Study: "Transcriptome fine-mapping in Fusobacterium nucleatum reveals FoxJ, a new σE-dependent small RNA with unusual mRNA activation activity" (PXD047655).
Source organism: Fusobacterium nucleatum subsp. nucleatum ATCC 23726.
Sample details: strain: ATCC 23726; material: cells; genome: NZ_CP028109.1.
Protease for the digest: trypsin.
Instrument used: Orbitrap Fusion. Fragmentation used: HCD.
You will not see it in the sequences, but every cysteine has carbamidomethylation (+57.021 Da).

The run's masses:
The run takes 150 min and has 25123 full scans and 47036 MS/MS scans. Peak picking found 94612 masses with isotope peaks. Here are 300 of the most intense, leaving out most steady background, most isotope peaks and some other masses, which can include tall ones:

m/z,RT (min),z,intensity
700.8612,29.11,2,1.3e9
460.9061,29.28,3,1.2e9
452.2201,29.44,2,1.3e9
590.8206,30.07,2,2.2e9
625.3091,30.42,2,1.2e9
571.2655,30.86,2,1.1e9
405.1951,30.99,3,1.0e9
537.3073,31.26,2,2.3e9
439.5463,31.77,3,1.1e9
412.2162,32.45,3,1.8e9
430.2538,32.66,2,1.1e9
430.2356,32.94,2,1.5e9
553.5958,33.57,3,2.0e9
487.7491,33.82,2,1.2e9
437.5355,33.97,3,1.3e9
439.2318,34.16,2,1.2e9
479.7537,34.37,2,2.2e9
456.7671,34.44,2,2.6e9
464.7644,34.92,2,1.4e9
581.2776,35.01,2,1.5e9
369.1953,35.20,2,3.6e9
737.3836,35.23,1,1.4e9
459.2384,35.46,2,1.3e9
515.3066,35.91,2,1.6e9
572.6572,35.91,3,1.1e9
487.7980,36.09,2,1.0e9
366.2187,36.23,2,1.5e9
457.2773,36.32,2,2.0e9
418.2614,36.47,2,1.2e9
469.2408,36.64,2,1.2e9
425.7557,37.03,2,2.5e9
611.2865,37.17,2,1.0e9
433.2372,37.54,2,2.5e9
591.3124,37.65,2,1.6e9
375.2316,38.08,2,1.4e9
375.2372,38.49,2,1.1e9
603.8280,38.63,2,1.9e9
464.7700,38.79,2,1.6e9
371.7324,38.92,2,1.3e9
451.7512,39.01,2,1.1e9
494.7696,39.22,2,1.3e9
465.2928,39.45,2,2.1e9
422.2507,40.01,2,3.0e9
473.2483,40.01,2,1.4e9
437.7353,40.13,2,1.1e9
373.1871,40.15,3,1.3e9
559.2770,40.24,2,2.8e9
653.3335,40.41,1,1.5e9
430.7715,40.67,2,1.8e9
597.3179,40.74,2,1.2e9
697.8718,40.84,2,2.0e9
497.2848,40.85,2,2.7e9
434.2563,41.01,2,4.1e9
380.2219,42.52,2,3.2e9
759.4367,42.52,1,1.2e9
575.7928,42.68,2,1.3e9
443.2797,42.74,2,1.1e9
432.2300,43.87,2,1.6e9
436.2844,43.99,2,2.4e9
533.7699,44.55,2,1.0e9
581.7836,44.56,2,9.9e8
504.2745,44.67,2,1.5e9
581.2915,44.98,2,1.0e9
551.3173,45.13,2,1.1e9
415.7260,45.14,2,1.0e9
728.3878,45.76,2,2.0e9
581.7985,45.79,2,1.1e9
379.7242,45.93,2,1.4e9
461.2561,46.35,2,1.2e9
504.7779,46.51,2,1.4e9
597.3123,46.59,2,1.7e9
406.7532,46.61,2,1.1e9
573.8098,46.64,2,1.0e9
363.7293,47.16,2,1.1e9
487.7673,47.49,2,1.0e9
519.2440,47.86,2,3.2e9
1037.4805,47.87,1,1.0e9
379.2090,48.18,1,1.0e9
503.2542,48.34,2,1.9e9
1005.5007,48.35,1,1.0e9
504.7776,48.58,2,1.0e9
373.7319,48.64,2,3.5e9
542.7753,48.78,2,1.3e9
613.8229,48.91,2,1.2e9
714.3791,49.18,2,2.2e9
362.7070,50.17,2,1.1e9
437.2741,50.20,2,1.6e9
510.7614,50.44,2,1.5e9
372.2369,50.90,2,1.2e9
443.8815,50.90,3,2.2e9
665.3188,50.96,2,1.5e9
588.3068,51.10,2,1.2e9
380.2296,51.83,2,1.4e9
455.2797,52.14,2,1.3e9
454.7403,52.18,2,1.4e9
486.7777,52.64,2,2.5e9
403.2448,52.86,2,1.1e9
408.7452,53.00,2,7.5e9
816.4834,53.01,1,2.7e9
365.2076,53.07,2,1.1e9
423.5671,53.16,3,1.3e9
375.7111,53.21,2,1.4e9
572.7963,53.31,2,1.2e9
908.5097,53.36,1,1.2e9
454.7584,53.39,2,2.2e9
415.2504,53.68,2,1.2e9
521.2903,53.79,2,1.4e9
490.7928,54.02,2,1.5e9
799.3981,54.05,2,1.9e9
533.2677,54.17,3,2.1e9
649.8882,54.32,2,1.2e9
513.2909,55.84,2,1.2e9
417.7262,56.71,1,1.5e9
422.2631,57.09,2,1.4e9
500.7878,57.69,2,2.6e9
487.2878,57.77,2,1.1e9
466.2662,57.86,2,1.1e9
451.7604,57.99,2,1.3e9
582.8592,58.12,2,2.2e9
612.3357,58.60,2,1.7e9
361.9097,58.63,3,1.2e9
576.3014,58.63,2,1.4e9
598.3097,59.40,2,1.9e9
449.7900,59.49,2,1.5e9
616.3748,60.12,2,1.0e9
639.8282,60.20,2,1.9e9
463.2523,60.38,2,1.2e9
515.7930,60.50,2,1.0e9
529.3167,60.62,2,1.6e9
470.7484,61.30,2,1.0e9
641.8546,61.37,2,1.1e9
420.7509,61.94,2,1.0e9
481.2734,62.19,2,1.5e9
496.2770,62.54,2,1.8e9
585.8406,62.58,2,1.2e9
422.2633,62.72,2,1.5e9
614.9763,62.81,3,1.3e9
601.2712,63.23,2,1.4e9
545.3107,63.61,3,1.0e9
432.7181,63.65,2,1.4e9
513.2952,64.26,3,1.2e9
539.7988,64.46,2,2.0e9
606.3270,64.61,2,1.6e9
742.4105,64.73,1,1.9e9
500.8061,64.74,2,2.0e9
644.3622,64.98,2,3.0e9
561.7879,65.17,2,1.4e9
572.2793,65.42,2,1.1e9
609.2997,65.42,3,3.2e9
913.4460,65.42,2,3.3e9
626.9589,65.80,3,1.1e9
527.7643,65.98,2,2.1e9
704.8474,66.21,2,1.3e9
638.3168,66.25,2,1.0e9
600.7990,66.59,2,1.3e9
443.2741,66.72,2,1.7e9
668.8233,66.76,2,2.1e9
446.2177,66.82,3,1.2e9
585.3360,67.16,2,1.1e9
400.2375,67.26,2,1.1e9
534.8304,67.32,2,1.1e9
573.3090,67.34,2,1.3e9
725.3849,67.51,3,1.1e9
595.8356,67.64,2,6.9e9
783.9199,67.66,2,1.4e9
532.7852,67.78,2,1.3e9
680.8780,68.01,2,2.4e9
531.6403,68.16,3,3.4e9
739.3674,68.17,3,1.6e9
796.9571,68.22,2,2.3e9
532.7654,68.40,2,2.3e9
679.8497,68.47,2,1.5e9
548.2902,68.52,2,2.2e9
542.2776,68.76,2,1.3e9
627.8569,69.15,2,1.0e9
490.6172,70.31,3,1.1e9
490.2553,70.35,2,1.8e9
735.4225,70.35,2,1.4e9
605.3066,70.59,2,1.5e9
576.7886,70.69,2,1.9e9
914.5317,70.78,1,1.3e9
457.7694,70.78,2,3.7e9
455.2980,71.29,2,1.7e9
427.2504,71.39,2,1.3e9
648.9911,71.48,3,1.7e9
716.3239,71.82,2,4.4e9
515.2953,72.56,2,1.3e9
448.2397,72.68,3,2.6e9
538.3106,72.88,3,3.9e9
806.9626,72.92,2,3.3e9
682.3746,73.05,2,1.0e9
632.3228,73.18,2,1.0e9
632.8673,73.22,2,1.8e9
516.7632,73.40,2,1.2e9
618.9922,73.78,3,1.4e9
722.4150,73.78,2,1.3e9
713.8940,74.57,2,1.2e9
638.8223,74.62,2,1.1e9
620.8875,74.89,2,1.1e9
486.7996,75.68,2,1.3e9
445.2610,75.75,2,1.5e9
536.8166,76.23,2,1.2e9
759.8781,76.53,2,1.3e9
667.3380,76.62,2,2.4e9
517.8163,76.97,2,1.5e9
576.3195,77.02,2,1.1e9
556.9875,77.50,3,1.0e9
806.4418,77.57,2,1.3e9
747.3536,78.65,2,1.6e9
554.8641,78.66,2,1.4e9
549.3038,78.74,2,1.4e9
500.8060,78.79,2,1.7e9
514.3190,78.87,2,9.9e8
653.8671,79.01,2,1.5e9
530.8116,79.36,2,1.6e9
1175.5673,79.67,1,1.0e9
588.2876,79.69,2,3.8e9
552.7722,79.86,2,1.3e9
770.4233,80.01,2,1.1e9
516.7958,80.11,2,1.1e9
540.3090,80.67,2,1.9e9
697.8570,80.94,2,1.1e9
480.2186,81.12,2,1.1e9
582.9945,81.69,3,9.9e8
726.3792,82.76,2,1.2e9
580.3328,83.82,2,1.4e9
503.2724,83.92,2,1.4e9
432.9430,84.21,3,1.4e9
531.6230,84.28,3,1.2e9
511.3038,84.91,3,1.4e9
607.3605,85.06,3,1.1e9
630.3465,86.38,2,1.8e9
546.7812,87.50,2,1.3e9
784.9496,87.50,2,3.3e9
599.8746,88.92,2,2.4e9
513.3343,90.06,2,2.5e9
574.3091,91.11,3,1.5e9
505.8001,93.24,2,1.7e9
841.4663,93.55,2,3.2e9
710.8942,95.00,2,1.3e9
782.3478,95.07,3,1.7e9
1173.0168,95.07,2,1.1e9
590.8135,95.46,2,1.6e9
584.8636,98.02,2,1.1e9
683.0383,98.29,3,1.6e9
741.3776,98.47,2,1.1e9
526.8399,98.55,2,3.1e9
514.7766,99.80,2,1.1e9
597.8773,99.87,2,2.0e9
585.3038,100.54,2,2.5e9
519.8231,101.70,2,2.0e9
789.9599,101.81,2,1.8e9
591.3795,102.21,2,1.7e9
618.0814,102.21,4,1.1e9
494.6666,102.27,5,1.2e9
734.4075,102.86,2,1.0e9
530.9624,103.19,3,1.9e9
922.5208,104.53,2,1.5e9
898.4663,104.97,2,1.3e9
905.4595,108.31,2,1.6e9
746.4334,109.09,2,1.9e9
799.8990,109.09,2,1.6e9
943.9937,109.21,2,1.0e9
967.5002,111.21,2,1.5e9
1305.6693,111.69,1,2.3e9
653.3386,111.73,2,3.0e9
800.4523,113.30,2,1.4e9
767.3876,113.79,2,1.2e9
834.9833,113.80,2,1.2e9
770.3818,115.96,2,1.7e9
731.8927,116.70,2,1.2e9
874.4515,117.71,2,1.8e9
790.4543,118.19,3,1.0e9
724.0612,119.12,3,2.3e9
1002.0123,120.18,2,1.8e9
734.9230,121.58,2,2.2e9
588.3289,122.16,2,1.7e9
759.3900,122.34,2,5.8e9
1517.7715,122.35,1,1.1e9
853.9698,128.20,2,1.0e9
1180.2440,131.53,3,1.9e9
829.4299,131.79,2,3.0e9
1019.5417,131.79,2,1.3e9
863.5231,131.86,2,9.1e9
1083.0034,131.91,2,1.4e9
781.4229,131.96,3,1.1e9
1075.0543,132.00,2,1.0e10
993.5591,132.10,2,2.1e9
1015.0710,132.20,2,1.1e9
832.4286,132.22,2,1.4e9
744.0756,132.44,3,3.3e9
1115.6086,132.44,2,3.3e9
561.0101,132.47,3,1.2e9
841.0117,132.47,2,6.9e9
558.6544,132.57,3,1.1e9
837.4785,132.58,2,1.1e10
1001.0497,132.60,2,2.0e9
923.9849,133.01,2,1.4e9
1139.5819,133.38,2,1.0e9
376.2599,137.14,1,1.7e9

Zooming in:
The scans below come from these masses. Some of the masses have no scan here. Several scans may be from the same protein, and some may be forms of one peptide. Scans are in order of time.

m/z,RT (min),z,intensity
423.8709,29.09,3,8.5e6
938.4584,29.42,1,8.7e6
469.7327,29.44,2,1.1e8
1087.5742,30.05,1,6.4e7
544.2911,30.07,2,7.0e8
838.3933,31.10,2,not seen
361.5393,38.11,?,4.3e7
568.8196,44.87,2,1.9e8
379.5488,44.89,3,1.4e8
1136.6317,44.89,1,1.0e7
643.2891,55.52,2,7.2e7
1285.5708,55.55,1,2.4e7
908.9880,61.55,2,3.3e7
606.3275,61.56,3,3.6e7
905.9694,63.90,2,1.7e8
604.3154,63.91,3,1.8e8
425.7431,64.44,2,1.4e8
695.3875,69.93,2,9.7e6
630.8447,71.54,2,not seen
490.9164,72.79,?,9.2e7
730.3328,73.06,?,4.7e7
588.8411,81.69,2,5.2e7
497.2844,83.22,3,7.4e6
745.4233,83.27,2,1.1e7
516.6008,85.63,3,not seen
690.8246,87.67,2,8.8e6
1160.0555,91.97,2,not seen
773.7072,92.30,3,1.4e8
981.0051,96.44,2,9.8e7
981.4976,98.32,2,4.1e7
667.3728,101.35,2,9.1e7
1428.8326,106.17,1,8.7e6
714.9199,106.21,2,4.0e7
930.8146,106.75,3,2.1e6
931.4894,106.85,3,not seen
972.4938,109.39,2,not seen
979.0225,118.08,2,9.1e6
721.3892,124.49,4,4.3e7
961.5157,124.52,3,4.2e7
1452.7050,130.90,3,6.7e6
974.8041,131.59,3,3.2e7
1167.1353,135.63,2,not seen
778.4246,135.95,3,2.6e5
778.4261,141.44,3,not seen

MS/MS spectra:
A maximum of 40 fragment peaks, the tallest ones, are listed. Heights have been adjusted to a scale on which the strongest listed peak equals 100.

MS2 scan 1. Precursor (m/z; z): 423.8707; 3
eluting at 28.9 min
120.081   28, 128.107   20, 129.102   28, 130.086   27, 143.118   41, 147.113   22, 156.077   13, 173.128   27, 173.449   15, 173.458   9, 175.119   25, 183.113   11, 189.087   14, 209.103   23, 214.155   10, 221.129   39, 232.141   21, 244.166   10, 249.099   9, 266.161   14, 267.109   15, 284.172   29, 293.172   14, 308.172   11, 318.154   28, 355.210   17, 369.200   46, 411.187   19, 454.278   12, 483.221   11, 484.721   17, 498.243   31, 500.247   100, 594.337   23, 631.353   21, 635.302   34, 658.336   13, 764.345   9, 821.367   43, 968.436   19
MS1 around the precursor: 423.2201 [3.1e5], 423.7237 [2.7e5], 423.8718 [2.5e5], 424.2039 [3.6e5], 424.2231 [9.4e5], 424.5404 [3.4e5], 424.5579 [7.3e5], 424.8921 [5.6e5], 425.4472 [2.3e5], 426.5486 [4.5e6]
Sequence: VTTFGEHEHGR 0.99
Source protein: Outer membrane protein transport protein, Ompp1/FadL/TodX family (HMPREF0397_0080, D5RA45)
Assigned peaks:
y1 175.119
y2 232.141
y3 369.200
y4 498.243
y5++ 318.154
y6 764.345
y7 821.367
y7++ 411.187
y8 968.436
y8++ 484.721
b6 635.302
b2-H2O 183.113
a2 173.128
F immonium 120.081

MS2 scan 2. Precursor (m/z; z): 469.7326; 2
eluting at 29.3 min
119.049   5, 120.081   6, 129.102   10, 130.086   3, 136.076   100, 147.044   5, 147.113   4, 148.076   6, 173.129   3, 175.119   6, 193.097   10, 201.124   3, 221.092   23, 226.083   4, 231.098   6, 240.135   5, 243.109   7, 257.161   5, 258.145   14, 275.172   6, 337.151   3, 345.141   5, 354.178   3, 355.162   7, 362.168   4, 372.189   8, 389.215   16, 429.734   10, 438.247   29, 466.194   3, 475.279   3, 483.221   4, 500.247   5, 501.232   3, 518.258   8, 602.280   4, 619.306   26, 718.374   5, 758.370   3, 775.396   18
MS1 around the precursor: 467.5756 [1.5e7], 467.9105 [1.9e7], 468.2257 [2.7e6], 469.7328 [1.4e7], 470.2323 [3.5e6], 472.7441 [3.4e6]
Sequence: YGVTENQK 0.99
Source protein: Outer membrane protein transport protein, Ompp1/FadL/TodX family (HMPREF0397_0080, D5RA45)
Assigned peaks:
y1 147.113
y2 275.172
y3 389.215
y4 518.258
y5 619.306
y6 718.374
y7 775.396
b2 221.092
y1-H2O 129.102
y1-NH3 130.086
y2-H2O 257.161
y2-NH3 258.145
y3-NH3 372.189
y4-H2O 500.247
y4-NH3 501.232
y5-NH3 602.280
y7-NH3 758.370
a2 193.097
internal VT-CO 173.129
internal VT 201.124
internal TE 231.098
internal NQ 243.109
internal TEN 345.141
Y immonium 136.076

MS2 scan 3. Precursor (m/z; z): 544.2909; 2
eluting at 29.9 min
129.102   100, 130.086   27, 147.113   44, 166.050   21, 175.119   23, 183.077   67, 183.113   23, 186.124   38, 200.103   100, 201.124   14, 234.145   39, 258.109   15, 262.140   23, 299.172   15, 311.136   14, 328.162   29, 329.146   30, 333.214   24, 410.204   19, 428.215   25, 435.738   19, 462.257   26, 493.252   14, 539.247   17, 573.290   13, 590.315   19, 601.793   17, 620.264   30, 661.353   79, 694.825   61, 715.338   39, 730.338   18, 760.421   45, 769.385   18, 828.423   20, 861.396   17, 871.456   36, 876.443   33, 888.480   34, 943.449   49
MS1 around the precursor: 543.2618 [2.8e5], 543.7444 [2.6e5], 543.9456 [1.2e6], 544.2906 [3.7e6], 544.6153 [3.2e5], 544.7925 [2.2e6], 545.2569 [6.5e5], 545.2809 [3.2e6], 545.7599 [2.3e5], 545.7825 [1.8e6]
Sequence: AQQVAQEVSK 0.99
Source protein: Outer membrane protein transport protein, Ompp1/FadL/TodX family (HMPREF0397_0080, D5RA45)
Assigned peaks:
y1 147.113
y2 234.145
y3 333.214
y4 462.257
y5 590.315
y6 661.353
y7 760.421
y8 888.480
b2 200.103
b3 328.162
y1-H2O 129.102
y1-NH3 130.086
y5-NH3 573.290
y8-NH3 871.456
y8-H2O++ 435.738
b2-NH3 183.077
b3-NH3 311.136
b4-NH3 410.204
internal QE 258.109
internal QVA 299.172
internal AQE 329.146
internal VAQE 428.215

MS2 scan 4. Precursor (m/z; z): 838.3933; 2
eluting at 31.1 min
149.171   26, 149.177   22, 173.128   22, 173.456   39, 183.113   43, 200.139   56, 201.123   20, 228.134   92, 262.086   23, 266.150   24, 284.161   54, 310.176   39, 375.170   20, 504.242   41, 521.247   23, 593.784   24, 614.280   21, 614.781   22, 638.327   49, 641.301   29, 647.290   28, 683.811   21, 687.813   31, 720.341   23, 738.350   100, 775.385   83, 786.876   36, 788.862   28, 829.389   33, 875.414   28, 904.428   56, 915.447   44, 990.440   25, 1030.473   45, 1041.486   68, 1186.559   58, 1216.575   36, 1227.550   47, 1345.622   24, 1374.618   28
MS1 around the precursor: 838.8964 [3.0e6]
Compared with scan 1, this peptide measures about 406.18 Da heavier. Moved by the same mass, divided by the ion's charge: scan 1's y2 to 638.327 (y5 here), y3 to 775.385 (y6 here), y4 to 904.428 (y7 here), y5++ to 521.247 (y8++ here), y7 to 1227.550 (y10 here).
Sequence: VTTFGEHEHGRDYK 0.99
Source protein: Outer membrane protein transport protein, Ompp1/FadL/TodX family (HMPREF0397_0080, D5RA45)
Assigned peaks:
y2 310.176
y5 638.327
y6 775.385
y7 904.428
y8 1041.486
y8++ 521.247
y10 1227.550
y10++ 614.280
y11 1374.618
y11++ 687.813
y13++ 788.862
b2 201.123
b12++ 683.811
b2-H2O 183.113
b3-H2O 284.161
a2 173.128
prec-H2O++ 829.389
y10++ M+1 614.781

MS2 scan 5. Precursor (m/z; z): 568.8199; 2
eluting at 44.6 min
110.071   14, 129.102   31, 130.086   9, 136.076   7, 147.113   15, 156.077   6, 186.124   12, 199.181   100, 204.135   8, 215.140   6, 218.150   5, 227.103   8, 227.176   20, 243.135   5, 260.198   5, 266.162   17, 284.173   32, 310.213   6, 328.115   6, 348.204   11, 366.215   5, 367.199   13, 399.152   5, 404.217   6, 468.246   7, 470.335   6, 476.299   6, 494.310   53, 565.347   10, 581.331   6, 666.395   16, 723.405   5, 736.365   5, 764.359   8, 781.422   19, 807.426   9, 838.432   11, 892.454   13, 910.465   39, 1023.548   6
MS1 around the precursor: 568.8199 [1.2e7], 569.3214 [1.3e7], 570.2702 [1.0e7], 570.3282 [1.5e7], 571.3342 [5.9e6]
Sequence: LIEDTAPLHK 0.99
Source protein: Phosphate/phosphite/phosphonate ABC transporter, periplasmic binding protein (phnD, D5RCG2)
Assigned peaks:
y1 147.113
y2 284.173
y4 494.310
y5 565.347
y6 666.395
y7 781.422
y8 910.465
y9 1023.548
b2 227.176
y1-H2O 129.102
y1-NH3 130.086
y2-H2O 266.162
y4-H2O 476.299
y8-H2O 892.454
a2 199.181
internal IE-CO 215.140
internal IE 243.135
internal PLH 348.204
H immonium 110.071

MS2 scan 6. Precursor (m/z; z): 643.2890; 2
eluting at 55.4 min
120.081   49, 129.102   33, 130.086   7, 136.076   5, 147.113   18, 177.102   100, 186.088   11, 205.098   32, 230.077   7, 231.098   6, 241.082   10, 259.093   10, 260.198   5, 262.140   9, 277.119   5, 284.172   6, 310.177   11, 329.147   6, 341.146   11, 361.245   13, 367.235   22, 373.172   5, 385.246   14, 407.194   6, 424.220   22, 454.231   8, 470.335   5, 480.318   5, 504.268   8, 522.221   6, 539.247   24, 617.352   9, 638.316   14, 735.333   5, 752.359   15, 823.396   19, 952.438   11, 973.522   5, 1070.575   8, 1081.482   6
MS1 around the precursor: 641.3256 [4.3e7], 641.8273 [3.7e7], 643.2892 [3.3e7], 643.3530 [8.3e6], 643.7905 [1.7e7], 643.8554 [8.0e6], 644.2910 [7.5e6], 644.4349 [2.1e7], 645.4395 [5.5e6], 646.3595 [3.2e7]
Sequence: GFEEANVDNYK 0.99
Source protein: Phosphate/phosphite/phosphonate ABC transporter, periplasmic binding protein (phnD, D5RCG2)
Assigned peaks:
y1 147.113
y2 310.177
y3 424.220
y4 539.247
y5 638.316
y6 752.359
y7 823.396
y8 952.438
y9 1081.482
b2 205.098
y1-H2O 129.102
y1-NH3 130.086
y3-NH3 407.194
y4-NH3 522.221
y6-NH3 735.333
a2 177.102
internal AN 186.088
internal DN 230.077
internal EE-CO 231.098
internal EE-H2O 241.082
internal EE 259.093
internal FE 277.119
internal NVD 329.147
F immonium 120.081
Y immonium 136.076

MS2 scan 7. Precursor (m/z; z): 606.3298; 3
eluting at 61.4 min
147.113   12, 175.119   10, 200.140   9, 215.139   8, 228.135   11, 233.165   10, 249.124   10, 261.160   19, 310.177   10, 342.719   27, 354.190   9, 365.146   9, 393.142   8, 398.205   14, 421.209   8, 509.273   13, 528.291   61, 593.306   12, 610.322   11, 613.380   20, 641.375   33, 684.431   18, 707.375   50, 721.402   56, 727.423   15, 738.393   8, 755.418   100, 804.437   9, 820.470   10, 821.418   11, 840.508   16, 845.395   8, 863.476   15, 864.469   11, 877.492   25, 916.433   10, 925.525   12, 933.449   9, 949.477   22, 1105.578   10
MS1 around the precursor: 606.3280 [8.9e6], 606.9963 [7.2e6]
Sequence: RLSGNLNIGANPTAQYK 0.99
Source protein: Outer membrane protein transport protein, Ompp1/FadL/TodX family (HMPREF0397_0080, D5RA45)
Assigned peaks:
y1 147.113
y2 310.177
y4 509.273
y5 610.322
y6 707.375
y6++ 354.190
y7 821.418
y9 949.477
b5 528.291
b6 641.375
b7 755.418
b9 925.525
y3-NH3 421.209
b7-NH3 738.393
a6 613.380
a7 727.423
internal NL-CO 200.140
internal NL 228.135
internal PTAQ 398.205

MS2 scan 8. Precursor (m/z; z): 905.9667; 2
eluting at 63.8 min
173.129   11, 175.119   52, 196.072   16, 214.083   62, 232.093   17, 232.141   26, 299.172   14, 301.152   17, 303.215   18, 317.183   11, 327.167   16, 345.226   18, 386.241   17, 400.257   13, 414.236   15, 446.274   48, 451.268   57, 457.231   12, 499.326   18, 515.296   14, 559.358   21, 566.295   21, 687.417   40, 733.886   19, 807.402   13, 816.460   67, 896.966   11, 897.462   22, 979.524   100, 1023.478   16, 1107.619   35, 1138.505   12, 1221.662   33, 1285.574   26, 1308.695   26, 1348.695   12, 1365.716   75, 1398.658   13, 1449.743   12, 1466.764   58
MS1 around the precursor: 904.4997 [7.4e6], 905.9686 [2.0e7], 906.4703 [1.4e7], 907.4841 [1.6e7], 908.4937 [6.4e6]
Sequence: GSSLTGSNKYEQITLGR 0.99
Source protein: Outer membrane protein transport protein, Ompp1/FadL/TodX family (HMPREF0397_0080, D5RA45)
Assigned peaks:
y1 175.119
y2 232.141
y3 345.226
y4 446.274
y5 559.358
y6 687.417
y7 816.460
y8 979.524
y9 1107.619
y10 1221.662
y11 1308.695
y12 1365.716
y13 1466.764
y13++ 733.886
b3 232.093
y12-NH3 1348.695
y13-NH3 1449.743
b3-H2O 214.083
b4-H2O 327.167
prec-H2O++ 896.966
prec-NH3++ 897.462

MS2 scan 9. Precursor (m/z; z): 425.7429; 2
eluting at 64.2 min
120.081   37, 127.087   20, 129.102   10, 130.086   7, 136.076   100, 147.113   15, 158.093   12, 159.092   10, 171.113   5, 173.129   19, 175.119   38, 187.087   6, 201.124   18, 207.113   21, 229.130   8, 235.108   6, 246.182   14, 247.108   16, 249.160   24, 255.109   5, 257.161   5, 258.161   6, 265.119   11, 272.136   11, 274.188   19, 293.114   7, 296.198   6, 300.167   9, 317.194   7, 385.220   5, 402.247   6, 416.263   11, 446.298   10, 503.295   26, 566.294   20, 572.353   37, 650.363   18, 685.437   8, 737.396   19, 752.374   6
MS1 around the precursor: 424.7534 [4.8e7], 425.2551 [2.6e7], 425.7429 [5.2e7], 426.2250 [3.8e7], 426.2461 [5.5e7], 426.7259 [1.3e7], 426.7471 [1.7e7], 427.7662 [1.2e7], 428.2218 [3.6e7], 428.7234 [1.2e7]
Sequence: LSFSVAAR 0.99
Source protein: Outer membrane protein transport protein, Ompp1/FadL/TodX family (HMPREF0397_0080, D5RA45)
Assigned peaks:
y1 175.119
y3 317.194
y4 416.263
y5 503.295
y6 650.363
y7 737.396
b2 201.124
y1-NH3 158.093
y2-NH3 229.130
y3-NH3 300.167
a2 173.129
F immonium 120.081

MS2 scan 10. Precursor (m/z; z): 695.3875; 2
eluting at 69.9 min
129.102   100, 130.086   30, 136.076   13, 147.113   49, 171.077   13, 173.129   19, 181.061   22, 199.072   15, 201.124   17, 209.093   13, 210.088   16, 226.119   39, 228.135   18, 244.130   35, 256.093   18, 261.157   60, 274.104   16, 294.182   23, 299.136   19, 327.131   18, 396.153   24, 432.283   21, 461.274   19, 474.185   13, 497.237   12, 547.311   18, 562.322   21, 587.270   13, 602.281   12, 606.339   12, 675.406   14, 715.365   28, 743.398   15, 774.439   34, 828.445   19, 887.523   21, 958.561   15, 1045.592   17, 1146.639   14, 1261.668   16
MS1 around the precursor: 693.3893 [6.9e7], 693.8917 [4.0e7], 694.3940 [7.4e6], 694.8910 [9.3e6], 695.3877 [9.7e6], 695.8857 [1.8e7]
Sequence: KN(+0.98)GTEALLTSINK 0.98
Source protein: Phosphate/phosphite/phosphonate ABC transporter, periplasmic binding protein (phnD, D5RCG2)
Assigned peaks:
y1 147.113
y2 261.157
y4 461.274
y5 562.322
y6 675.406
y11 1146.639
y12 1261.668
b2 244.130
b6 602.281
b7 715.365
b8 828.445
y1-H2O 129.102
y1-NH3 130.086
b2-H2O 226.119
internal N(+0.98)GT-H2O 256.093
internal N(+0.98)GT 274.104

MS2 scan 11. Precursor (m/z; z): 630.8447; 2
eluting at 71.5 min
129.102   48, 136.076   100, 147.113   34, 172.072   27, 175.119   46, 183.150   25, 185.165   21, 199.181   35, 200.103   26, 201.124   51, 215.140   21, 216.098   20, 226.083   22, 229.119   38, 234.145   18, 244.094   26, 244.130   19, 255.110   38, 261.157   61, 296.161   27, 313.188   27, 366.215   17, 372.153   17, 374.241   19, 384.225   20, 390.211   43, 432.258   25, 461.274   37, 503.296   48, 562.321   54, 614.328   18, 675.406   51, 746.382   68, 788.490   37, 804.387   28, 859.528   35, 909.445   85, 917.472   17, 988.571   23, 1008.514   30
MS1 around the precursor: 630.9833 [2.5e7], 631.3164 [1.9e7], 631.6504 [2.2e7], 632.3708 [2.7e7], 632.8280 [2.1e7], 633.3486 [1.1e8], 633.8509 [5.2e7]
Compared with scan 10, this peptide measures about 129.09 Da lighter. Recurring here: scan 10's y1, y2, y4, y5 and y6.
Sequence: NGTEALLTSINK 0.99
Source protein: Phosphate/phosphite/phosphonate ABC transporter, periplasmic binding protein (phnD, D5RCG2)
Assigned peaks:
y1 147.113
y2 261.157
y3 374.241
y4 461.274
y5 562.321
y6 675.406
y7 788.490
y8 859.528
y9 988.571
b2 172.072
y1-H2O 129.102
y2-NH3 244.130
b3-H2O 255.110
Likely interfering peptide: QALAQNEQVYNELSQR (3+, m/z 630.98): y1 175.119, b2 200.103, b3 313.188, b4 384.225, y3 390.211, y4 503.296, y6 746.382, y7 909.445, y8 1008.514

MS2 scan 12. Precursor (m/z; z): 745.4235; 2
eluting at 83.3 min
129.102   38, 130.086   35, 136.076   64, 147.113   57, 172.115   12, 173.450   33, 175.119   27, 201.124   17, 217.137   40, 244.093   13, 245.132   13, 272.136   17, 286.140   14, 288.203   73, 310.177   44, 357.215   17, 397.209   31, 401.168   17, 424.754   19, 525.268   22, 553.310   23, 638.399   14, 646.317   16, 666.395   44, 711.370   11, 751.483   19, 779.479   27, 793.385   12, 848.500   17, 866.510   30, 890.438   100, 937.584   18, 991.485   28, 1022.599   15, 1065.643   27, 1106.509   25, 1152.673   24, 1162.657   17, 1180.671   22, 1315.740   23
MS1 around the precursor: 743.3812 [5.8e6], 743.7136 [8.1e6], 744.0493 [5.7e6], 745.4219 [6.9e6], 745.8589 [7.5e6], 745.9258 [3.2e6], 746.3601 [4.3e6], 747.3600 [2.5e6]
Sequence: RDLPAILSVGASYK 0.99
Source protein: Outer membrane protein transport protein, Ompp1/FadL/TodX family (HMPREF0397_0080, D5RA45)
Assigned peaks:
y1 147.113
y2 310.177
y3 397.209
y5 525.268
y7 711.370
b2 272.136
b5 553.310
b6 666.395
b7 779.479
b8 866.510
b10 1022.599
b12 1180.671
y1-H2O 129.102
y1-NH3 130.086
b8-H2O 848.500
b8-H2O++ 424.754
b12-H2O 1162.657
a6 638.399
a7 751.483
a12 1152.673
internal LS 201.124
internal LSVG 357.215
Y immonium 136.076

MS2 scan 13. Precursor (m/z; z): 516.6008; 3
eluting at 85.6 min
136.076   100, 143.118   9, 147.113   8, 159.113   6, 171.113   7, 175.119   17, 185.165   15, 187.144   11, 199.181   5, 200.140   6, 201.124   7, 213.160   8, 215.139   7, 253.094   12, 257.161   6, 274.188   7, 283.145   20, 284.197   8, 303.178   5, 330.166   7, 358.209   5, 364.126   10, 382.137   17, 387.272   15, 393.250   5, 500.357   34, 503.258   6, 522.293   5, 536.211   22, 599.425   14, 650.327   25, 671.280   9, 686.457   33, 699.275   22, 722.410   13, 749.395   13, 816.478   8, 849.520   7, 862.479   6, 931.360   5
Sequence: HDEPGYYSVLLVR 0.99
Source protein: Phosphate/phosphite/phosphonate ABC transporter, periplasmic binding protein (phnD, D5RCG2)
Assigned peaks:
y1 175.119
y2 274.188
y3 387.272
y4 500.357
y5 599.425
y6 686.457
y7 849.520
b2 253.094
b3 382.137
b5 536.211
b6 699.275
y2-NH3 257.161
b3-H2O 364.126
b8-H2O 931.360
a6 671.280
internal VL-CO 185.165
internal VL 213.160
Y immonium 136.076

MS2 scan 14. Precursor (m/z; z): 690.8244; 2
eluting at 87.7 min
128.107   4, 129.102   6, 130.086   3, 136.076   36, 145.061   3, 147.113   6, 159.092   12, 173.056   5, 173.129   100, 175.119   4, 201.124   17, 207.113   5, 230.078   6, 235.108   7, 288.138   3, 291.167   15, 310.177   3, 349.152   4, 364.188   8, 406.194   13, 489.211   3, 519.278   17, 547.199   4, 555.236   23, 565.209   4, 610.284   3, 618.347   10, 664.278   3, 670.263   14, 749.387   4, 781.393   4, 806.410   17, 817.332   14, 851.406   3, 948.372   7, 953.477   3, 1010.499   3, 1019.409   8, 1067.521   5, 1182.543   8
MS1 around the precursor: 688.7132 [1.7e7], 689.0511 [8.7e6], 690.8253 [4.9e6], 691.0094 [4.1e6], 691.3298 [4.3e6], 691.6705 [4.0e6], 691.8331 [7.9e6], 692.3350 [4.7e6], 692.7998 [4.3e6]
Sequence: N(+0.98)GWEIAVGNEYK 0.55 / another sequence or form 0.45
Source protein: Outer membrane protein transport protein, Ompp1/FadL/TodX family (HMPREF0397_0080, D5RA45), if the peptide is right
Assigned peaks:
y1 147.113
y2 310.177
y5 610.284
b2 173.056
y1-H2O 129.102
y1-NH3 130.086
a2 145.061
Y immonium 136.076
W immonium 159.092

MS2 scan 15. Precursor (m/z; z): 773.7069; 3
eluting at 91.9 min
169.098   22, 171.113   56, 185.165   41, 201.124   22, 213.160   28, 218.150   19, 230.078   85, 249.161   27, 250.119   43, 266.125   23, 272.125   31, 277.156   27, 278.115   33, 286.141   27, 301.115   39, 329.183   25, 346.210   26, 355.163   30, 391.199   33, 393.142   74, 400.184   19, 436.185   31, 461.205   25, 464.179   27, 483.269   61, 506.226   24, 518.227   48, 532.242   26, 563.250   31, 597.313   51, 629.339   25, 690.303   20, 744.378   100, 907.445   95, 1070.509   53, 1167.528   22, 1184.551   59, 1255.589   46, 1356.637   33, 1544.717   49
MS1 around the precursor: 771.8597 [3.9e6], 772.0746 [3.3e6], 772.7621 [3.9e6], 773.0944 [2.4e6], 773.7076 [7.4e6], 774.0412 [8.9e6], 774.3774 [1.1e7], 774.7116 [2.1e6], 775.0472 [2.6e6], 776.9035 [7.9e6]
Sequence: VADNYLVSTTANYYFNHQAK 0.99
Source protein: Outer membrane protein transport protein, Ompp1/FadL/TodX family (HMPREF0397_0080, D5RA45)
Assigned peaks:
y2 218.150
y3 346.210
y4 483.269
y5 597.313
y6 744.378
y7 907.445
y8 1070.509
y9 1184.551
y10 1255.589
y11 1356.637
y13 1544.717
b2 171.113
b3 286.141
b4 400.184
b5 563.250
y2-NH3 201.124
y3-NH3 329.183
y9-NH3 1167.528
internal LV-CO 185.165
internal LV 213.160
internal DN 230.078
internal YL-CO 249.161
internal NY-CO 250.119
internal HQ 266.125
internal YL 277.156
internal NY 278.115
internal ADN 301.115
internal NYL 391.199
internal DNY 393.142
internal ADNY 464.179
internal DNYL 506.226

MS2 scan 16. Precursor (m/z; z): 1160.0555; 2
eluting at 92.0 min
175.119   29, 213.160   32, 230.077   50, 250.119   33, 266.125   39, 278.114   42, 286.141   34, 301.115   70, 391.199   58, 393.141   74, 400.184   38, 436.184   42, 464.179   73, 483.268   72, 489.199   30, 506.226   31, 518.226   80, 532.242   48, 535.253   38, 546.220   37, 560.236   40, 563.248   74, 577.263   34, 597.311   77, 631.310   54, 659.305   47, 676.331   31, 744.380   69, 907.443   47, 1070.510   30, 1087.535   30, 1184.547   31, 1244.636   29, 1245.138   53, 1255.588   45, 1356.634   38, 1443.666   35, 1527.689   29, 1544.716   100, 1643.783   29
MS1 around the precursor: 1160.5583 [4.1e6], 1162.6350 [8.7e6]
The same neutral mass as scan 15, at another charge and at about the same time. Shared peaks include scan 15's y5, y6, y7, y8, y9, y10, y11 and y13.
Sequence: VADNYLVSTTANYYFNHQAK 0.99
Source protein: Outer membrane protein transport protein, Ompp1/FadL/TodX family (HMPREF0397_0080, D5RA45)
Assigned peaks:
y4 483.268
y5 597.311
y6 744.380
y7 907.443
y8 1070.510
y9 1184.547
y10 1255.588
y11 1356.634
y13 1544.716
y14 1643.783
b3 286.141
b4 400.184
b5 563.248
b6 676.331
y13-NH3 1527.689
b5-NH3 546.220
b6-NH3 659.305
a5 535.253
internal LV 213.160
internal DN 230.077
internal NY-CO 250.119
internal HQ 266.125
internal NY 278.114
internal ADN 301.115
internal NYL 391.199
internal DNY 393.141
internal ADNY 464.179
internal DNYL 506.226

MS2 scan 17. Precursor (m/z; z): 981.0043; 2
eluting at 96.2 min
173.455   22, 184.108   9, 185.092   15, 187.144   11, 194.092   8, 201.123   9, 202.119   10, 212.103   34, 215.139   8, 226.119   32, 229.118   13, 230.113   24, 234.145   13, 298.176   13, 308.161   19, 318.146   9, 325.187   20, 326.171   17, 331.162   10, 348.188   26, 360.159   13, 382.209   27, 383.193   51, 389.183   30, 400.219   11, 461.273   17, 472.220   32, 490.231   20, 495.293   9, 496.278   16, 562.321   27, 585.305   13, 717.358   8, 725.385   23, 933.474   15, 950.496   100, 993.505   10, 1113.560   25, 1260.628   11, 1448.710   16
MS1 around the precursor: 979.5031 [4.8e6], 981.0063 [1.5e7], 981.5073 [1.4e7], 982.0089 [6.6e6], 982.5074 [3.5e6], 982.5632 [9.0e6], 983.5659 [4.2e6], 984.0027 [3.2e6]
Sequence: QTIGLSTFYPQYTINSK 0.99
Source protein: Outer membrane protein transport protein, Ompp1/FadL/TodX family (HMPREF0397_0080, D5RA45)
Assigned peaks:
y2 234.145
y3 348.188
y4 461.273
y5 562.321
y6 725.385
y8 950.496
y9 1113.560
y10 1260.628
y12 1448.710
b2 230.113
b4 400.219
y3-NH3 331.162
y8-NH3 933.474
b2-H2O 212.103
b3-H2O 325.187
b3-NH3 326.171
b4-H2O 382.209
b4-NH3 383.193
b5-H2O 495.293
b5-NH3 496.278
b9-H2O 993.505
a2 202.119
internal TI-CO 187.144
internal LS 201.123
internal TI 215.139
internal PQ 226.119
internal YPQ 389.183
internal PQYT 490.231
internal PQYTIN 717.358

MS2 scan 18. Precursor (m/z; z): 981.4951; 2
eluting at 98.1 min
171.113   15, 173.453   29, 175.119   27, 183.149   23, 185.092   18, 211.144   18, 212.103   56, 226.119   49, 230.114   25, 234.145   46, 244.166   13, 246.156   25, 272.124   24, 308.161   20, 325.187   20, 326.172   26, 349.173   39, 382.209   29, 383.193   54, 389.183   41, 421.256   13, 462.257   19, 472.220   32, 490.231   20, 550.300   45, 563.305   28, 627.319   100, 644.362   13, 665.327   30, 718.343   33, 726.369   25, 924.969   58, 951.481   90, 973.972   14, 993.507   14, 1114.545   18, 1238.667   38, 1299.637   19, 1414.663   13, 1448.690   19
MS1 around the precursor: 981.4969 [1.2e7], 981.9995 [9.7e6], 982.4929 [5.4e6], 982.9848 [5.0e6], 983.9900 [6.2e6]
Compared with scan 17, this peptide measures about 0.98 Da heavier. Recurring here: that scan's b2 and y2. Shifted by that mass: that scan's y3 to 349.173, y4 to 462.257, y5 to 563.305, y6 to 726.369, y8 to 951.481.
Sequence: QTIGLSTFYPQYTIN(+0.98)SK 0.99
Source protein: Outer membrane protein transport protein, Ompp1/FadL/TodX family (HMPREF0397_0080, D5RA45)
Assigned peaks:
y2 234.145
y3 349.173
y4 462.257
y5 563.305
y6 726.369
y8 951.481
y9 1114.545
b2 230.114
b2-H2O 212.103
b3-H2O 325.187
b3-NH3 326.172
b4-H2O 382.209
b4-NH3 383.193
b9-H2O 993.507
internal YPQ 389.183
internal PQYT 490.231
internal PQYTIN(+0.98) 718.343

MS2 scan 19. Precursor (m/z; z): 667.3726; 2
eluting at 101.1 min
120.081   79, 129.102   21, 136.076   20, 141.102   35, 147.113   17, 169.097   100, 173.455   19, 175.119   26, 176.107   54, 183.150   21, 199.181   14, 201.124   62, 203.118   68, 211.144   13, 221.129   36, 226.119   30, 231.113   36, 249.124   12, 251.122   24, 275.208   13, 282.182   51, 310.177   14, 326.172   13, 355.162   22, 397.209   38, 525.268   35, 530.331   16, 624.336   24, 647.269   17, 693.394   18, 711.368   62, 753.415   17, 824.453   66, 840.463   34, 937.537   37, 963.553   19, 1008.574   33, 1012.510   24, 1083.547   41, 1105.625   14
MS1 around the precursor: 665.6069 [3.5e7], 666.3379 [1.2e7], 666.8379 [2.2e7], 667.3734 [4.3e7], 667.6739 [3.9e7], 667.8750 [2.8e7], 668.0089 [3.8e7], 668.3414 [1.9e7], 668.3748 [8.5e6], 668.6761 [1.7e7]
Against scan 12, the neutral mass is about 156.10 Da lighter. Shared peaks include that scan's y1, y2, y5 and y7. Shifted by that mass: that scan's b5 to 397.209 (b4 here).
Sequence: DLPAILSVGASYK 0.99
Source protein: Outer membrane protein transport protein, Ompp1/FadL/TodX family (HMPREF0397_0080, D5RA45)
Assigned peaks:
y1 147.113
y2 310.177
y5 525.268
y6 624.336
y7 711.368
y8 824.453
y10 1008.574
y11 1105.625
b3 326.172
b4 397.209
b10 937.537
y1-H2O 129.102
a2 201.124
internal LPA 282.182
Y immonium 136.076
Likely interfering peptide: FTAGDFYLLER (2+, m/z 666.34): y1 175.119, b2 249.124, y4 530.331, y5 693.394, y6 840.463, y8 1012.510, y9 1083.547

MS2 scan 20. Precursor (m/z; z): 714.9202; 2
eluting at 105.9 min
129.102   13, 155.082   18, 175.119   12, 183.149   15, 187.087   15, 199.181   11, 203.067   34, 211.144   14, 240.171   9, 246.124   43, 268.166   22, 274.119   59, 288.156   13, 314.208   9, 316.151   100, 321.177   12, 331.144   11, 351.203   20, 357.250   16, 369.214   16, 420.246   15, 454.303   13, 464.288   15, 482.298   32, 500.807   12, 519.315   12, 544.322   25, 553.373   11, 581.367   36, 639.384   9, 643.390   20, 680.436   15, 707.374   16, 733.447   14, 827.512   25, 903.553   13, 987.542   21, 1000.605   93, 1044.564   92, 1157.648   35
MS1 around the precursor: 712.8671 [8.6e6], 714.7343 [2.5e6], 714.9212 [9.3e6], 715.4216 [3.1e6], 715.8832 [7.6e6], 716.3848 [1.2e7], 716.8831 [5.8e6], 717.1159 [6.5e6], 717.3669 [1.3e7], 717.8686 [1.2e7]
Sequence: SDLIPGITLVVSSK 0.99
Source protein: Phosphate/phosphite/phosphonate ABC transporter, periplasmic binding protein (phnD, D5RCG2)
Assigned peaks:
y3 321.177
y4 420.246
y5 519.315
y7 733.447
y9 903.553
y10 1000.605
y10++ 500.807
b2 203.067
b3 316.151
y1-H2O 129.102
a3 288.156
internal IPG 268.166
internal TLV 314.208
internal PGIT 369.214
internal PGITL 482.298
internal PGITLV 581.367

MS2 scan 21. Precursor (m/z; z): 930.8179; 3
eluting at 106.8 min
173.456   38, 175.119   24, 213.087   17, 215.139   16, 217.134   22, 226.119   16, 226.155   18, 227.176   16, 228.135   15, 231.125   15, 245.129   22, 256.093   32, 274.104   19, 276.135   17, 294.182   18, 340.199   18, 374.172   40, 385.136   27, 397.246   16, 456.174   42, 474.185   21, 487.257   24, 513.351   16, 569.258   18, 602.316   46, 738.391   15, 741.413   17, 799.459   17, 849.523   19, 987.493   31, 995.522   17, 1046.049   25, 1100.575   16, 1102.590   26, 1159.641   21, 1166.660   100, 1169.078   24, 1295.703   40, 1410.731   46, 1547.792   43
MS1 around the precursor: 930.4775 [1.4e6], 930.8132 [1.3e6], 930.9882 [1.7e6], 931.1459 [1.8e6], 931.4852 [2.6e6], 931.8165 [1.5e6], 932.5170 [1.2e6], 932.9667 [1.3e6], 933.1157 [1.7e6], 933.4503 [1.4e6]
Sequence: N(+0.98)GTEALLTSINKHDEPGYYSVLLVR 0.85 / another sequence or form 0.15
Source protein: Phosphate/phosphite/phosphonate ABC transporter, periplasmic binding protein (phnD, D5RCG2)
Assigned peaks:
y1 175.119
y7 849.523
y10 1166.660
y11 1295.703
y12 1410.731
y13 1547.792
y17++ 995.522
y18++ 1046.049
y19++ 1102.590
b3 274.104
b5 474.185
b3-H2O 256.093
b4-H2O 385.136
b5-H2O 456.174
b6-H2O 569.258
internal LT 215.139
internal LL 227.176
internal IN 228.135

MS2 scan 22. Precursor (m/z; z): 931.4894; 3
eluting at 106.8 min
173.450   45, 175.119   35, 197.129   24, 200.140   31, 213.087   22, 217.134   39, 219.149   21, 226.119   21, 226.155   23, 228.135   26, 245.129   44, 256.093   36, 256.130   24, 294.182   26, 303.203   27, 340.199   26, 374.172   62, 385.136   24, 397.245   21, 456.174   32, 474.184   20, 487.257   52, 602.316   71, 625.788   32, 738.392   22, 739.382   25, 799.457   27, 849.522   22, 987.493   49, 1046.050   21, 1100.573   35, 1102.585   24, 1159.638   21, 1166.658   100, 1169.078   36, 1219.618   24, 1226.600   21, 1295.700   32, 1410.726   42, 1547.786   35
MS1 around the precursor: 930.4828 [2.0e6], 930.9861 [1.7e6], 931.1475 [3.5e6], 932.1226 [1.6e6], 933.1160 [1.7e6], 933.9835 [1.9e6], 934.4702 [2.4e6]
Sequence: N(+0.98)GTEALLTSINKHDEPGYYSVLLVR isolated at M+2 0.90
Source protein: Phosphate/phosphite/phosphonate ABC transporter, periplasmic binding protein (phnD, D5RCG2)
Assigned peaks:
y1 175.119
y7 849.522
y10 1166.658
y11 1295.700
y12 1410.726
y13 1547.786
y18++ 1046.050
y19++ 1102.585
b5 474.184
b3-H2O 256.093
b4-H2O 385.136
b5-H2O 456.174

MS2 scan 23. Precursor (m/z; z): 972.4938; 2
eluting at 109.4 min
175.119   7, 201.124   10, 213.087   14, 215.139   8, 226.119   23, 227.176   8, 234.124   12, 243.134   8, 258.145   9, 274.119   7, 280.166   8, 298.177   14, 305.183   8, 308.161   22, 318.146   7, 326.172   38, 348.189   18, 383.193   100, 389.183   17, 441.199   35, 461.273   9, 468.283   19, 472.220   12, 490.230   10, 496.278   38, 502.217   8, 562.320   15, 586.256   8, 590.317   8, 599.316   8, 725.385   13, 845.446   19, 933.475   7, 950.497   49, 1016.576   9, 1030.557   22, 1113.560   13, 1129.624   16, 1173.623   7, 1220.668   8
Relative to scan 17, this peptide measures about 17.02 Da lighter. Shared peaks include that scan's y3, y4, y5, y6, y8 and y9. Shifted by that mass: that scan's b2 to 213.087, b4 to 383.193.
Sequence: (-17.03)-QTIGLSTFYPQYTINSK 0.99
Source protein: Outer membrane protein transport protein, Ompp1/FadL/TodX family (HMPREF0397_0080, D5RA45)
Assigned peaks:
y3 348.189
y4 461.273
y5 562.320
y6 725.385
y8 950.497
y9 1113.560
b2 213.087
b3 326.172
b4 383.193
b5 496.278
y8-NH3 933.475
b3-H2O 308.161
a3 298.177
a5 468.283
internal LS 201.124
internal TI 215.139
internal PQ 226.119
internal GLS 258.145
internal YPQ 389.183
internal PQYT 490.230

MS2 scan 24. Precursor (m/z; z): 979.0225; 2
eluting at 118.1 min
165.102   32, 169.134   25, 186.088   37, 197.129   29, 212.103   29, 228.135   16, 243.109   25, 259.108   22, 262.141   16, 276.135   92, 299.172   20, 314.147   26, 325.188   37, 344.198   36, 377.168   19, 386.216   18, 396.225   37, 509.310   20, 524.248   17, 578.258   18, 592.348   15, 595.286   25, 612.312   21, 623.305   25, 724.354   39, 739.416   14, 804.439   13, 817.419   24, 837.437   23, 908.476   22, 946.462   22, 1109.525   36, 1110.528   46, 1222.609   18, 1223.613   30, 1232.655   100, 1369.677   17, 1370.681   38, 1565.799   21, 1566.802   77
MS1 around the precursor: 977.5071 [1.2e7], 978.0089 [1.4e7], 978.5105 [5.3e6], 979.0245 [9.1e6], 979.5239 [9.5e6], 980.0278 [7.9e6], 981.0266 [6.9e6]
Sequence: ANLNQAIPNIALTFVDDK 0.99
Source protein: Outer membrane protein transport protein, Ompp1/FadL/TodX family (HMPREF0397_0080, D5RA45)
Assigned peaks:
y2 262.141
y3 377.168
y5 623.305
y6 724.354
y7 837.437
y8 908.476
y11 1232.655
b2 186.088
b3 299.172
b6 612.312
b5-NH3 524.248
b6-NH3 595.286
b8-H2O 804.439
internal NQA 314.147
internal IPN 325.188
internal AIPN 396.225
internal PNIAL 509.310
Likely interfering peptide: FQLPVFLYESTATAPNR (2+, m/z 977.51): b2 276.135, y3 386.216, y8 817.419, y9 946.462, y10 1109.525, y11 1222.609, y12 1369.677, y14 1565.799

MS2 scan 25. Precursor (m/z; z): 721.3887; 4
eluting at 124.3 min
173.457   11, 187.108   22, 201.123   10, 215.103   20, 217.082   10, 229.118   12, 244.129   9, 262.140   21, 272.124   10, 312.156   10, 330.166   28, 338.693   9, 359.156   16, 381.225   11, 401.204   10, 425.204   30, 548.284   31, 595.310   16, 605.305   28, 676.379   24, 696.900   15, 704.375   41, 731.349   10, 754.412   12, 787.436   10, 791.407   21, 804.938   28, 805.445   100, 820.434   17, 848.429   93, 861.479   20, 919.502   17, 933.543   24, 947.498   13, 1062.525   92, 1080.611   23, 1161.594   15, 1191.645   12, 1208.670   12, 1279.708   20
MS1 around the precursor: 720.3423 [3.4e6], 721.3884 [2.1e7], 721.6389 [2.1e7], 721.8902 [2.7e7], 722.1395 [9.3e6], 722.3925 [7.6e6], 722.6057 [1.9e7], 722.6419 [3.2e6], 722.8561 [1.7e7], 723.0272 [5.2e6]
Sequence: LRYDGVSGVDVLTDLAQFKPLGIYDK 0.99
Source protein: Outer membrane protein transport protein, Ompp1/FadL/TodX family (HMPREF0397_0080, D5RA45)
Assigned peaks:
y2 262.140
y3 425.204
y5 595.310
y7 805.445
y8 933.543
y9 1080.611
y10 1208.670
y11 1279.708
y12++ 696.900
y13++ 754.412
y14++ 804.938
y15++ 861.479
b4 548.284
b5 605.305
b6 704.375
b7 791.407
b8 848.429
b9 947.498
b10 1062.525
b11 1161.594
y2-H2O 244.129
y7-H2O 787.436
y10-NH3 1191.645
a6 676.379
a8 820.434
a9 919.502
internal VS 187.108
internal DL-CO 201.123
internal VD 215.103
internal TD 217.082
internal DL 229.118
internal DGV 272.124
internal LTD-H2O 312.156
internal LTD 330.166
internal DGVS 359.156
internal TDLA 401.204

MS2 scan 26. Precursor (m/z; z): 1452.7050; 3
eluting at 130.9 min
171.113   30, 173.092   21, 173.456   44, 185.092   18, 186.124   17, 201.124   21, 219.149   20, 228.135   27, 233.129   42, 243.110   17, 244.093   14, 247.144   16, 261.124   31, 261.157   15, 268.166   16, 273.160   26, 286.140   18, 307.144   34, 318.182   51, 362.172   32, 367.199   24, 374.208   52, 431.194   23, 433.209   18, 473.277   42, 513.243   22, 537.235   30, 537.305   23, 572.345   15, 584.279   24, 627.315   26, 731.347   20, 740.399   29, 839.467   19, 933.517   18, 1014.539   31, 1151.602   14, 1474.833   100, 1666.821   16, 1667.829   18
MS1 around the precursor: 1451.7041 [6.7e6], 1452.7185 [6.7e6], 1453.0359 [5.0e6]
Sequence: VAFVDPSSTSGYIFPAVILM(+15.99)DHGINVEQDITYQFAGGHDK isolated at M+1 0.40 / VAFVDPSSTSGYIFPAVILM(+15.99)DHGINIDQDITYQFAGGHDK isolated at M+1 0.10 / another sequence or form 0.50
More than one peptide fits the precursor and some of the fragments.
Source protein: Phosphate/phosphite/phosphonate ABC transporter, periplasmic binding protein (phnD, D5RCG2), if the peptide is right
Assigned peaks under the best match:
y5 513.243
y6 584.279
y7 731.347
b2 171.113
b3 318.182

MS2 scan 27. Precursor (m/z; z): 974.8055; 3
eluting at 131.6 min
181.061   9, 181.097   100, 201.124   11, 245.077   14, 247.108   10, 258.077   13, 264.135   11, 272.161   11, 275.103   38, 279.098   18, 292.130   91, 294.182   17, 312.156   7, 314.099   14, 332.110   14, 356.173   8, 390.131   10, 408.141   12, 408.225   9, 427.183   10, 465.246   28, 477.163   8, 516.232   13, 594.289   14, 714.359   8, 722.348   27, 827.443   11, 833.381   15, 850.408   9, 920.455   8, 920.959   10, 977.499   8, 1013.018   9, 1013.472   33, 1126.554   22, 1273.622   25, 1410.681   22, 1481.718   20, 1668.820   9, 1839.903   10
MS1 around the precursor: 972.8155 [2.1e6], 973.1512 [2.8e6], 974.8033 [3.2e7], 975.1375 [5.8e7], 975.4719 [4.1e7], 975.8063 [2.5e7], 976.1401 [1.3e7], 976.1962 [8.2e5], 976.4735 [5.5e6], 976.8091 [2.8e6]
Sequence: YQYDESLAITASVAHFIYQGAEGNFK 0.99
Source protein: Outer membrane protein transport protein, Ompp1/FadL/TodX family (HMPREF0397_0080, D5RA45)
Assigned peaks:
y2 294.182
y3 408.225
y4 465.246
y5 594.289
y7 722.348
y8 850.408
y9 1013.472
y10 1126.554
y11 1273.622
y12 1410.681
y13 1481.718
y17 1839.903
y17++ 920.455
b2 292.130
y8-NH3 833.381
b2-NH3 275.103
a2 264.135
internal SL 201.124
internal DE 245.077
internal SLA 272.161
internal YD 279.098
internal DES-H2O 314.099
internal DES 332.110
internal AHF 356.173
internal YDE-H2O 390.131
internal YDE 408.141
y17++ M+1 920.959

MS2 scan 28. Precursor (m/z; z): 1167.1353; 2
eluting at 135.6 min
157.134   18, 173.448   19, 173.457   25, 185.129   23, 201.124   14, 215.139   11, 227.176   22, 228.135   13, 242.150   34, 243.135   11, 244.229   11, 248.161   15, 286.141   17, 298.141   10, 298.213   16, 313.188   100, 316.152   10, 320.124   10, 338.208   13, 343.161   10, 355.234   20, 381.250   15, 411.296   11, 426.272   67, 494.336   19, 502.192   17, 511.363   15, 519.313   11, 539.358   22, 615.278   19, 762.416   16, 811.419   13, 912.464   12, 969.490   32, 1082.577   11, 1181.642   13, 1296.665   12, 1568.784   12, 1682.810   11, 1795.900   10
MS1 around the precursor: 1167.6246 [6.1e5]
Sequence: ALQLLINGDVDVIGTYESAITK 0.99
Source protein: Phosphate/phosphite/phosphonate ABC transporter, periplasmic binding protein (phnD, D5RCG2)
Assigned peaks:
y2 248.161
y5 519.313
y7 811.419
y8 912.464
y9 969.490
y10 1082.577
y11 1181.642
y12 1296.665
b2 185.129
b3 313.188
b4 426.272
b5 539.358
a2 157.134
a5 511.363
internal IT 215.139
internal LL 227.176
internal IN 228.135
internal LQ 242.150
internal LQL 355.234

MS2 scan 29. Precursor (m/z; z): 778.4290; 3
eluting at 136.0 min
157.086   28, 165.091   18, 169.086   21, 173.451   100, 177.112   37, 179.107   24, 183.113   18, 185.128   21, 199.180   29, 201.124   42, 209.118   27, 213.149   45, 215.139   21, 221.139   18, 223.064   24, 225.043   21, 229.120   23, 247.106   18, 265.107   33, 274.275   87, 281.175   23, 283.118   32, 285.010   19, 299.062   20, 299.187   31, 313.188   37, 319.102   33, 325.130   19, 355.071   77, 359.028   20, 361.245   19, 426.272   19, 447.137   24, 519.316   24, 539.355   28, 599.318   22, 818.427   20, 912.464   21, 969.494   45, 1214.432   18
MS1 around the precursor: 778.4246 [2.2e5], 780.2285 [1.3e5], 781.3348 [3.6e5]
Same neutral mass as scan 28, in a different charge state and at about the same time. The peaks in common include scan 28's b2, b3, b4, b5, y5, y8 and y9.
Sequence: ALQLLINGDVDVIGTYESAITK 0.90
Source protein: Phosphate/phosphite/phosphonate ABC transporter, periplasmic binding protein (phnD, D5RCG2)
Assigned peaks:
y3 361.245
y5 519.316
y8 912.464
y9 969.494
b2 185.128
b3 313.188
b4 426.272
b5 539.355

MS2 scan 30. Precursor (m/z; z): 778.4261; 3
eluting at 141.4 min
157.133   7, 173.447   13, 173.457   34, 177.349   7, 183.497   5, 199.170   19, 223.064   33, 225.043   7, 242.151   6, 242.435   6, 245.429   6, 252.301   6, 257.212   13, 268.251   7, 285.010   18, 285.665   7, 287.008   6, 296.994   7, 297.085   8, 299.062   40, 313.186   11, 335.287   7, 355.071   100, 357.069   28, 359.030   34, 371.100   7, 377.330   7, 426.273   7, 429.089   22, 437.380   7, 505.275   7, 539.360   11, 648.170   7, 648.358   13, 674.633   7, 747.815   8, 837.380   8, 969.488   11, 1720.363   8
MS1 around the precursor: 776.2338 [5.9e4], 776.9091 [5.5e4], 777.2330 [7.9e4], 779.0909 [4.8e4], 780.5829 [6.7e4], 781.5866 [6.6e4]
The same neutral mass as scan 28, in a different charge state, but 6 min later. Recurring here: that scan's b3, b4, b5 and y9.
Sequence: ALQLLINGDVDVIGTYESAITK 0.60 / another sequence or form 0.40
Source protein: Phosphate/phosphite/phosphonate ABC transporter, periplasmic binding protein (phnD, D5RCG2), if the peptide is right
Assigned peaks:
y6 648.358
y9 969.488
b3 313.186
b4 426.273
b5 539.360
a2 157.133

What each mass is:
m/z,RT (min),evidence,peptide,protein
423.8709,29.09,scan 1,VTTFGEHEHGR,"Outer membrane protein transport protein, Ompp1/FadL/TodX family (D5RA45)"
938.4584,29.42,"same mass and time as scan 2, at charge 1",YGVTENQK,"Outer membrane protein transport protein, Ompp1/FadL/TodX family (D5RA45)"
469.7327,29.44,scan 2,YGVTENQK,"Outer membrane protein transport protein, Ompp1/FadL/TodX family (D5RA45)"
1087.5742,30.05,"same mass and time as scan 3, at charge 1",AQQVAQEVSK,"Outer membrane protein transport protein, Ompp1/FadL/TodX family (D5RA45)"
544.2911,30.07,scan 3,AQQVAQEVSK,"Outer membrane protein transport protein, Ompp1/FadL/TodX family (D5RA45)"
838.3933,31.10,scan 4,VTTFGEHEHGRDYK,"Outer membrane protein transport protein, Ompp1/FadL/TodX family (D5RA45)"
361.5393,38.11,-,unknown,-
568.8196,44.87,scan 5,LIEDTAPLHK,phnD
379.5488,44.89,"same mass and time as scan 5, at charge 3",LIEDTAPLHK,phnD
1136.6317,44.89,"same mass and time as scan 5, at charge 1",LIEDTAPLHK,phnD
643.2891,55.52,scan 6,GFEEANVDNYK,phnD
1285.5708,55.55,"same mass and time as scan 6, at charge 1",GFEEANVDNYK,phnD
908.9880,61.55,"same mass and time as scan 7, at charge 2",RLSGNLNIGANPTAQYK,"Outer membrane protein transport protein, Ompp1/FadL/TodX family (D5RA45)"
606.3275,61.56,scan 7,RLSGNLNIGANPTAQYK,"Outer membrane protein transport protein, Ompp1/FadL/TodX family (D5RA45)"
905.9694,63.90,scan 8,GSSLTGSNKYEQITLGR,"Outer membrane protein transport protein, Ompp1/FadL/TodX family (D5RA45)"
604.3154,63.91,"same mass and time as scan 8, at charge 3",GSSLTGSNKYEQITLGR,"Outer membrane protein transport protein, Ompp1/FadL/TodX family (D5RA45)"
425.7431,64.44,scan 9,LSFSVAAR,"Outer membrane protein transport protein, Ompp1/FadL/TodX family (D5RA45)"
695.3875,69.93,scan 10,KN(+0.98)GTEALLTSINK,phnD
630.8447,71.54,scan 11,NGTEALLTSINK,phnD
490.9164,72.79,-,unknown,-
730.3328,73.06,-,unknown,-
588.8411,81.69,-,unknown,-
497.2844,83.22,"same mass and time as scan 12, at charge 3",RDLPAILSVGASYK,"Outer membrane protein transport protein, Ompp1/FadL/TodX family (D5RA45)"
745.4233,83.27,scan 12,RDLPAILSVGASYK,"Outer membrane protein transport protein, Ompp1/FadL/TodX family (D5RA45)"
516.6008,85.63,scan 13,HDEPGYYSVLLVR,phnD
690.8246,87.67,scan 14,N(+0.98)GWEIAVGNEYK (uncertain),"Outer membrane protein transport protein, Ompp1/FadL/TodX family (D5RA45), if the peptide is right"
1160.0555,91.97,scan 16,VADNYLVSTTANYYFNHQAK,"Outer membrane protein transport protein, Ompp1/FadL/TodX family (D5RA45)"
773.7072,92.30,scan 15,VADNYLVSTTANYYFNHQAK,"Outer membrane protein transport protein, Ompp1/FadL/TodX family (D5RA45)"
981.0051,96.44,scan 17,QTIGLSTFYPQYTINSK,"Outer membrane protein transport protein, Ompp1/FadL/TodX family (D5RA45)"
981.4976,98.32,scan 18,QTIGLSTFYPQYTIN(+0.98)SK,"Outer membrane protein transport protein, Ompp1/FadL/TodX family (D5RA45)"
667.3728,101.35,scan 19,DLPAILSVGASYK,"Outer membrane protein transport protein, Ompp1/FadL/TodX family (D5RA45)"
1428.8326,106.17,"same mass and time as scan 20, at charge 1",SDLIPGITLVVSSK,phnD
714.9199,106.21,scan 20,SDLIPGITLVVSSK,phnD
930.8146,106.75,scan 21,N(+0.98)GTEALLTSINKHDEPGYYSVLLVR,phnD
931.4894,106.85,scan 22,N(+0.98)GTEALLTSINKHDEPGYYSVLLVR isolated at M+2,phnD
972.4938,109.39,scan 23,(-17.03)-QTIGLSTFYPQYTINSK,"Outer membrane protein transport protein, Ompp1/FadL/TodX family (D5RA45)"
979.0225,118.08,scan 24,ANLNQAIPNIALTFVDDK,"Outer membrane protein transport protein, Ompp1/FadL/TodX family (D5RA45)"
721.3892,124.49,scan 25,LRYDGVSGVDVLTDLAQFKPLGIYDK,"Outer membrane protein transport protein, Ompp1/FadL/TodX family (D5RA45)"
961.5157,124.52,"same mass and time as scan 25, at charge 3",LRYDGVSGVDVLTDLAQFKPLGIYDK,"Outer membrane protein transport protein, Ompp1/FadL/TodX family (D5RA45)"
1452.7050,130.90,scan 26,VAFVDPSSTSGYIFPAVILM(+15.99)DHGINVEQDITYQFAGGHDK isolated at M+1 (only a guess),"phnD, if the peptide is right"
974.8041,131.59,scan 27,YQYDESLAITASVAHFIYQGAEGNFK,"Outer membrane protein transport protein, Ompp1/FadL/TodX family (D5RA45)"
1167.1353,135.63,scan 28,ALQLLINGDVDVIGTYESAITK,phnD
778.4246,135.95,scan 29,ALQLLINGDVDVIGTYESAITK,phnD
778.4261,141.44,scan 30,ALQLLINGDVDVIGTYESAITK (uncertain),"phnD, if the peptide is right"

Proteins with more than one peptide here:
- Scans 1, 2, 3, 4, 7, 8, 9, 12, 15, 16, 17, 18, 19, 23, 24, 25 and 27: 14 peptides of Outer membrane protein transport protein, Ompp1/FadL/TodX family (HMPREF0397_0080, D5RA45). These scans cover residues 83-100, 116-158, 166-173, 180-196, 200-209, 310-326, 329-362, 366-379, 432-457 and 460-467 of its 483 residues. Scan 14 may belong here too.
- Scans 5, 6, 10, 11, 13, 20, 21, 22, 28 and 29: 8 peptides of Phosphate/phosphite/phosphonate ABC transporter, periplasmic binding protein (phnD, D5RCG2). These scans cover residues 42-51, 97-122, 178-199, 217-230 and 264-274 of its 291 residues. Scans 26 and 30 may belong here too.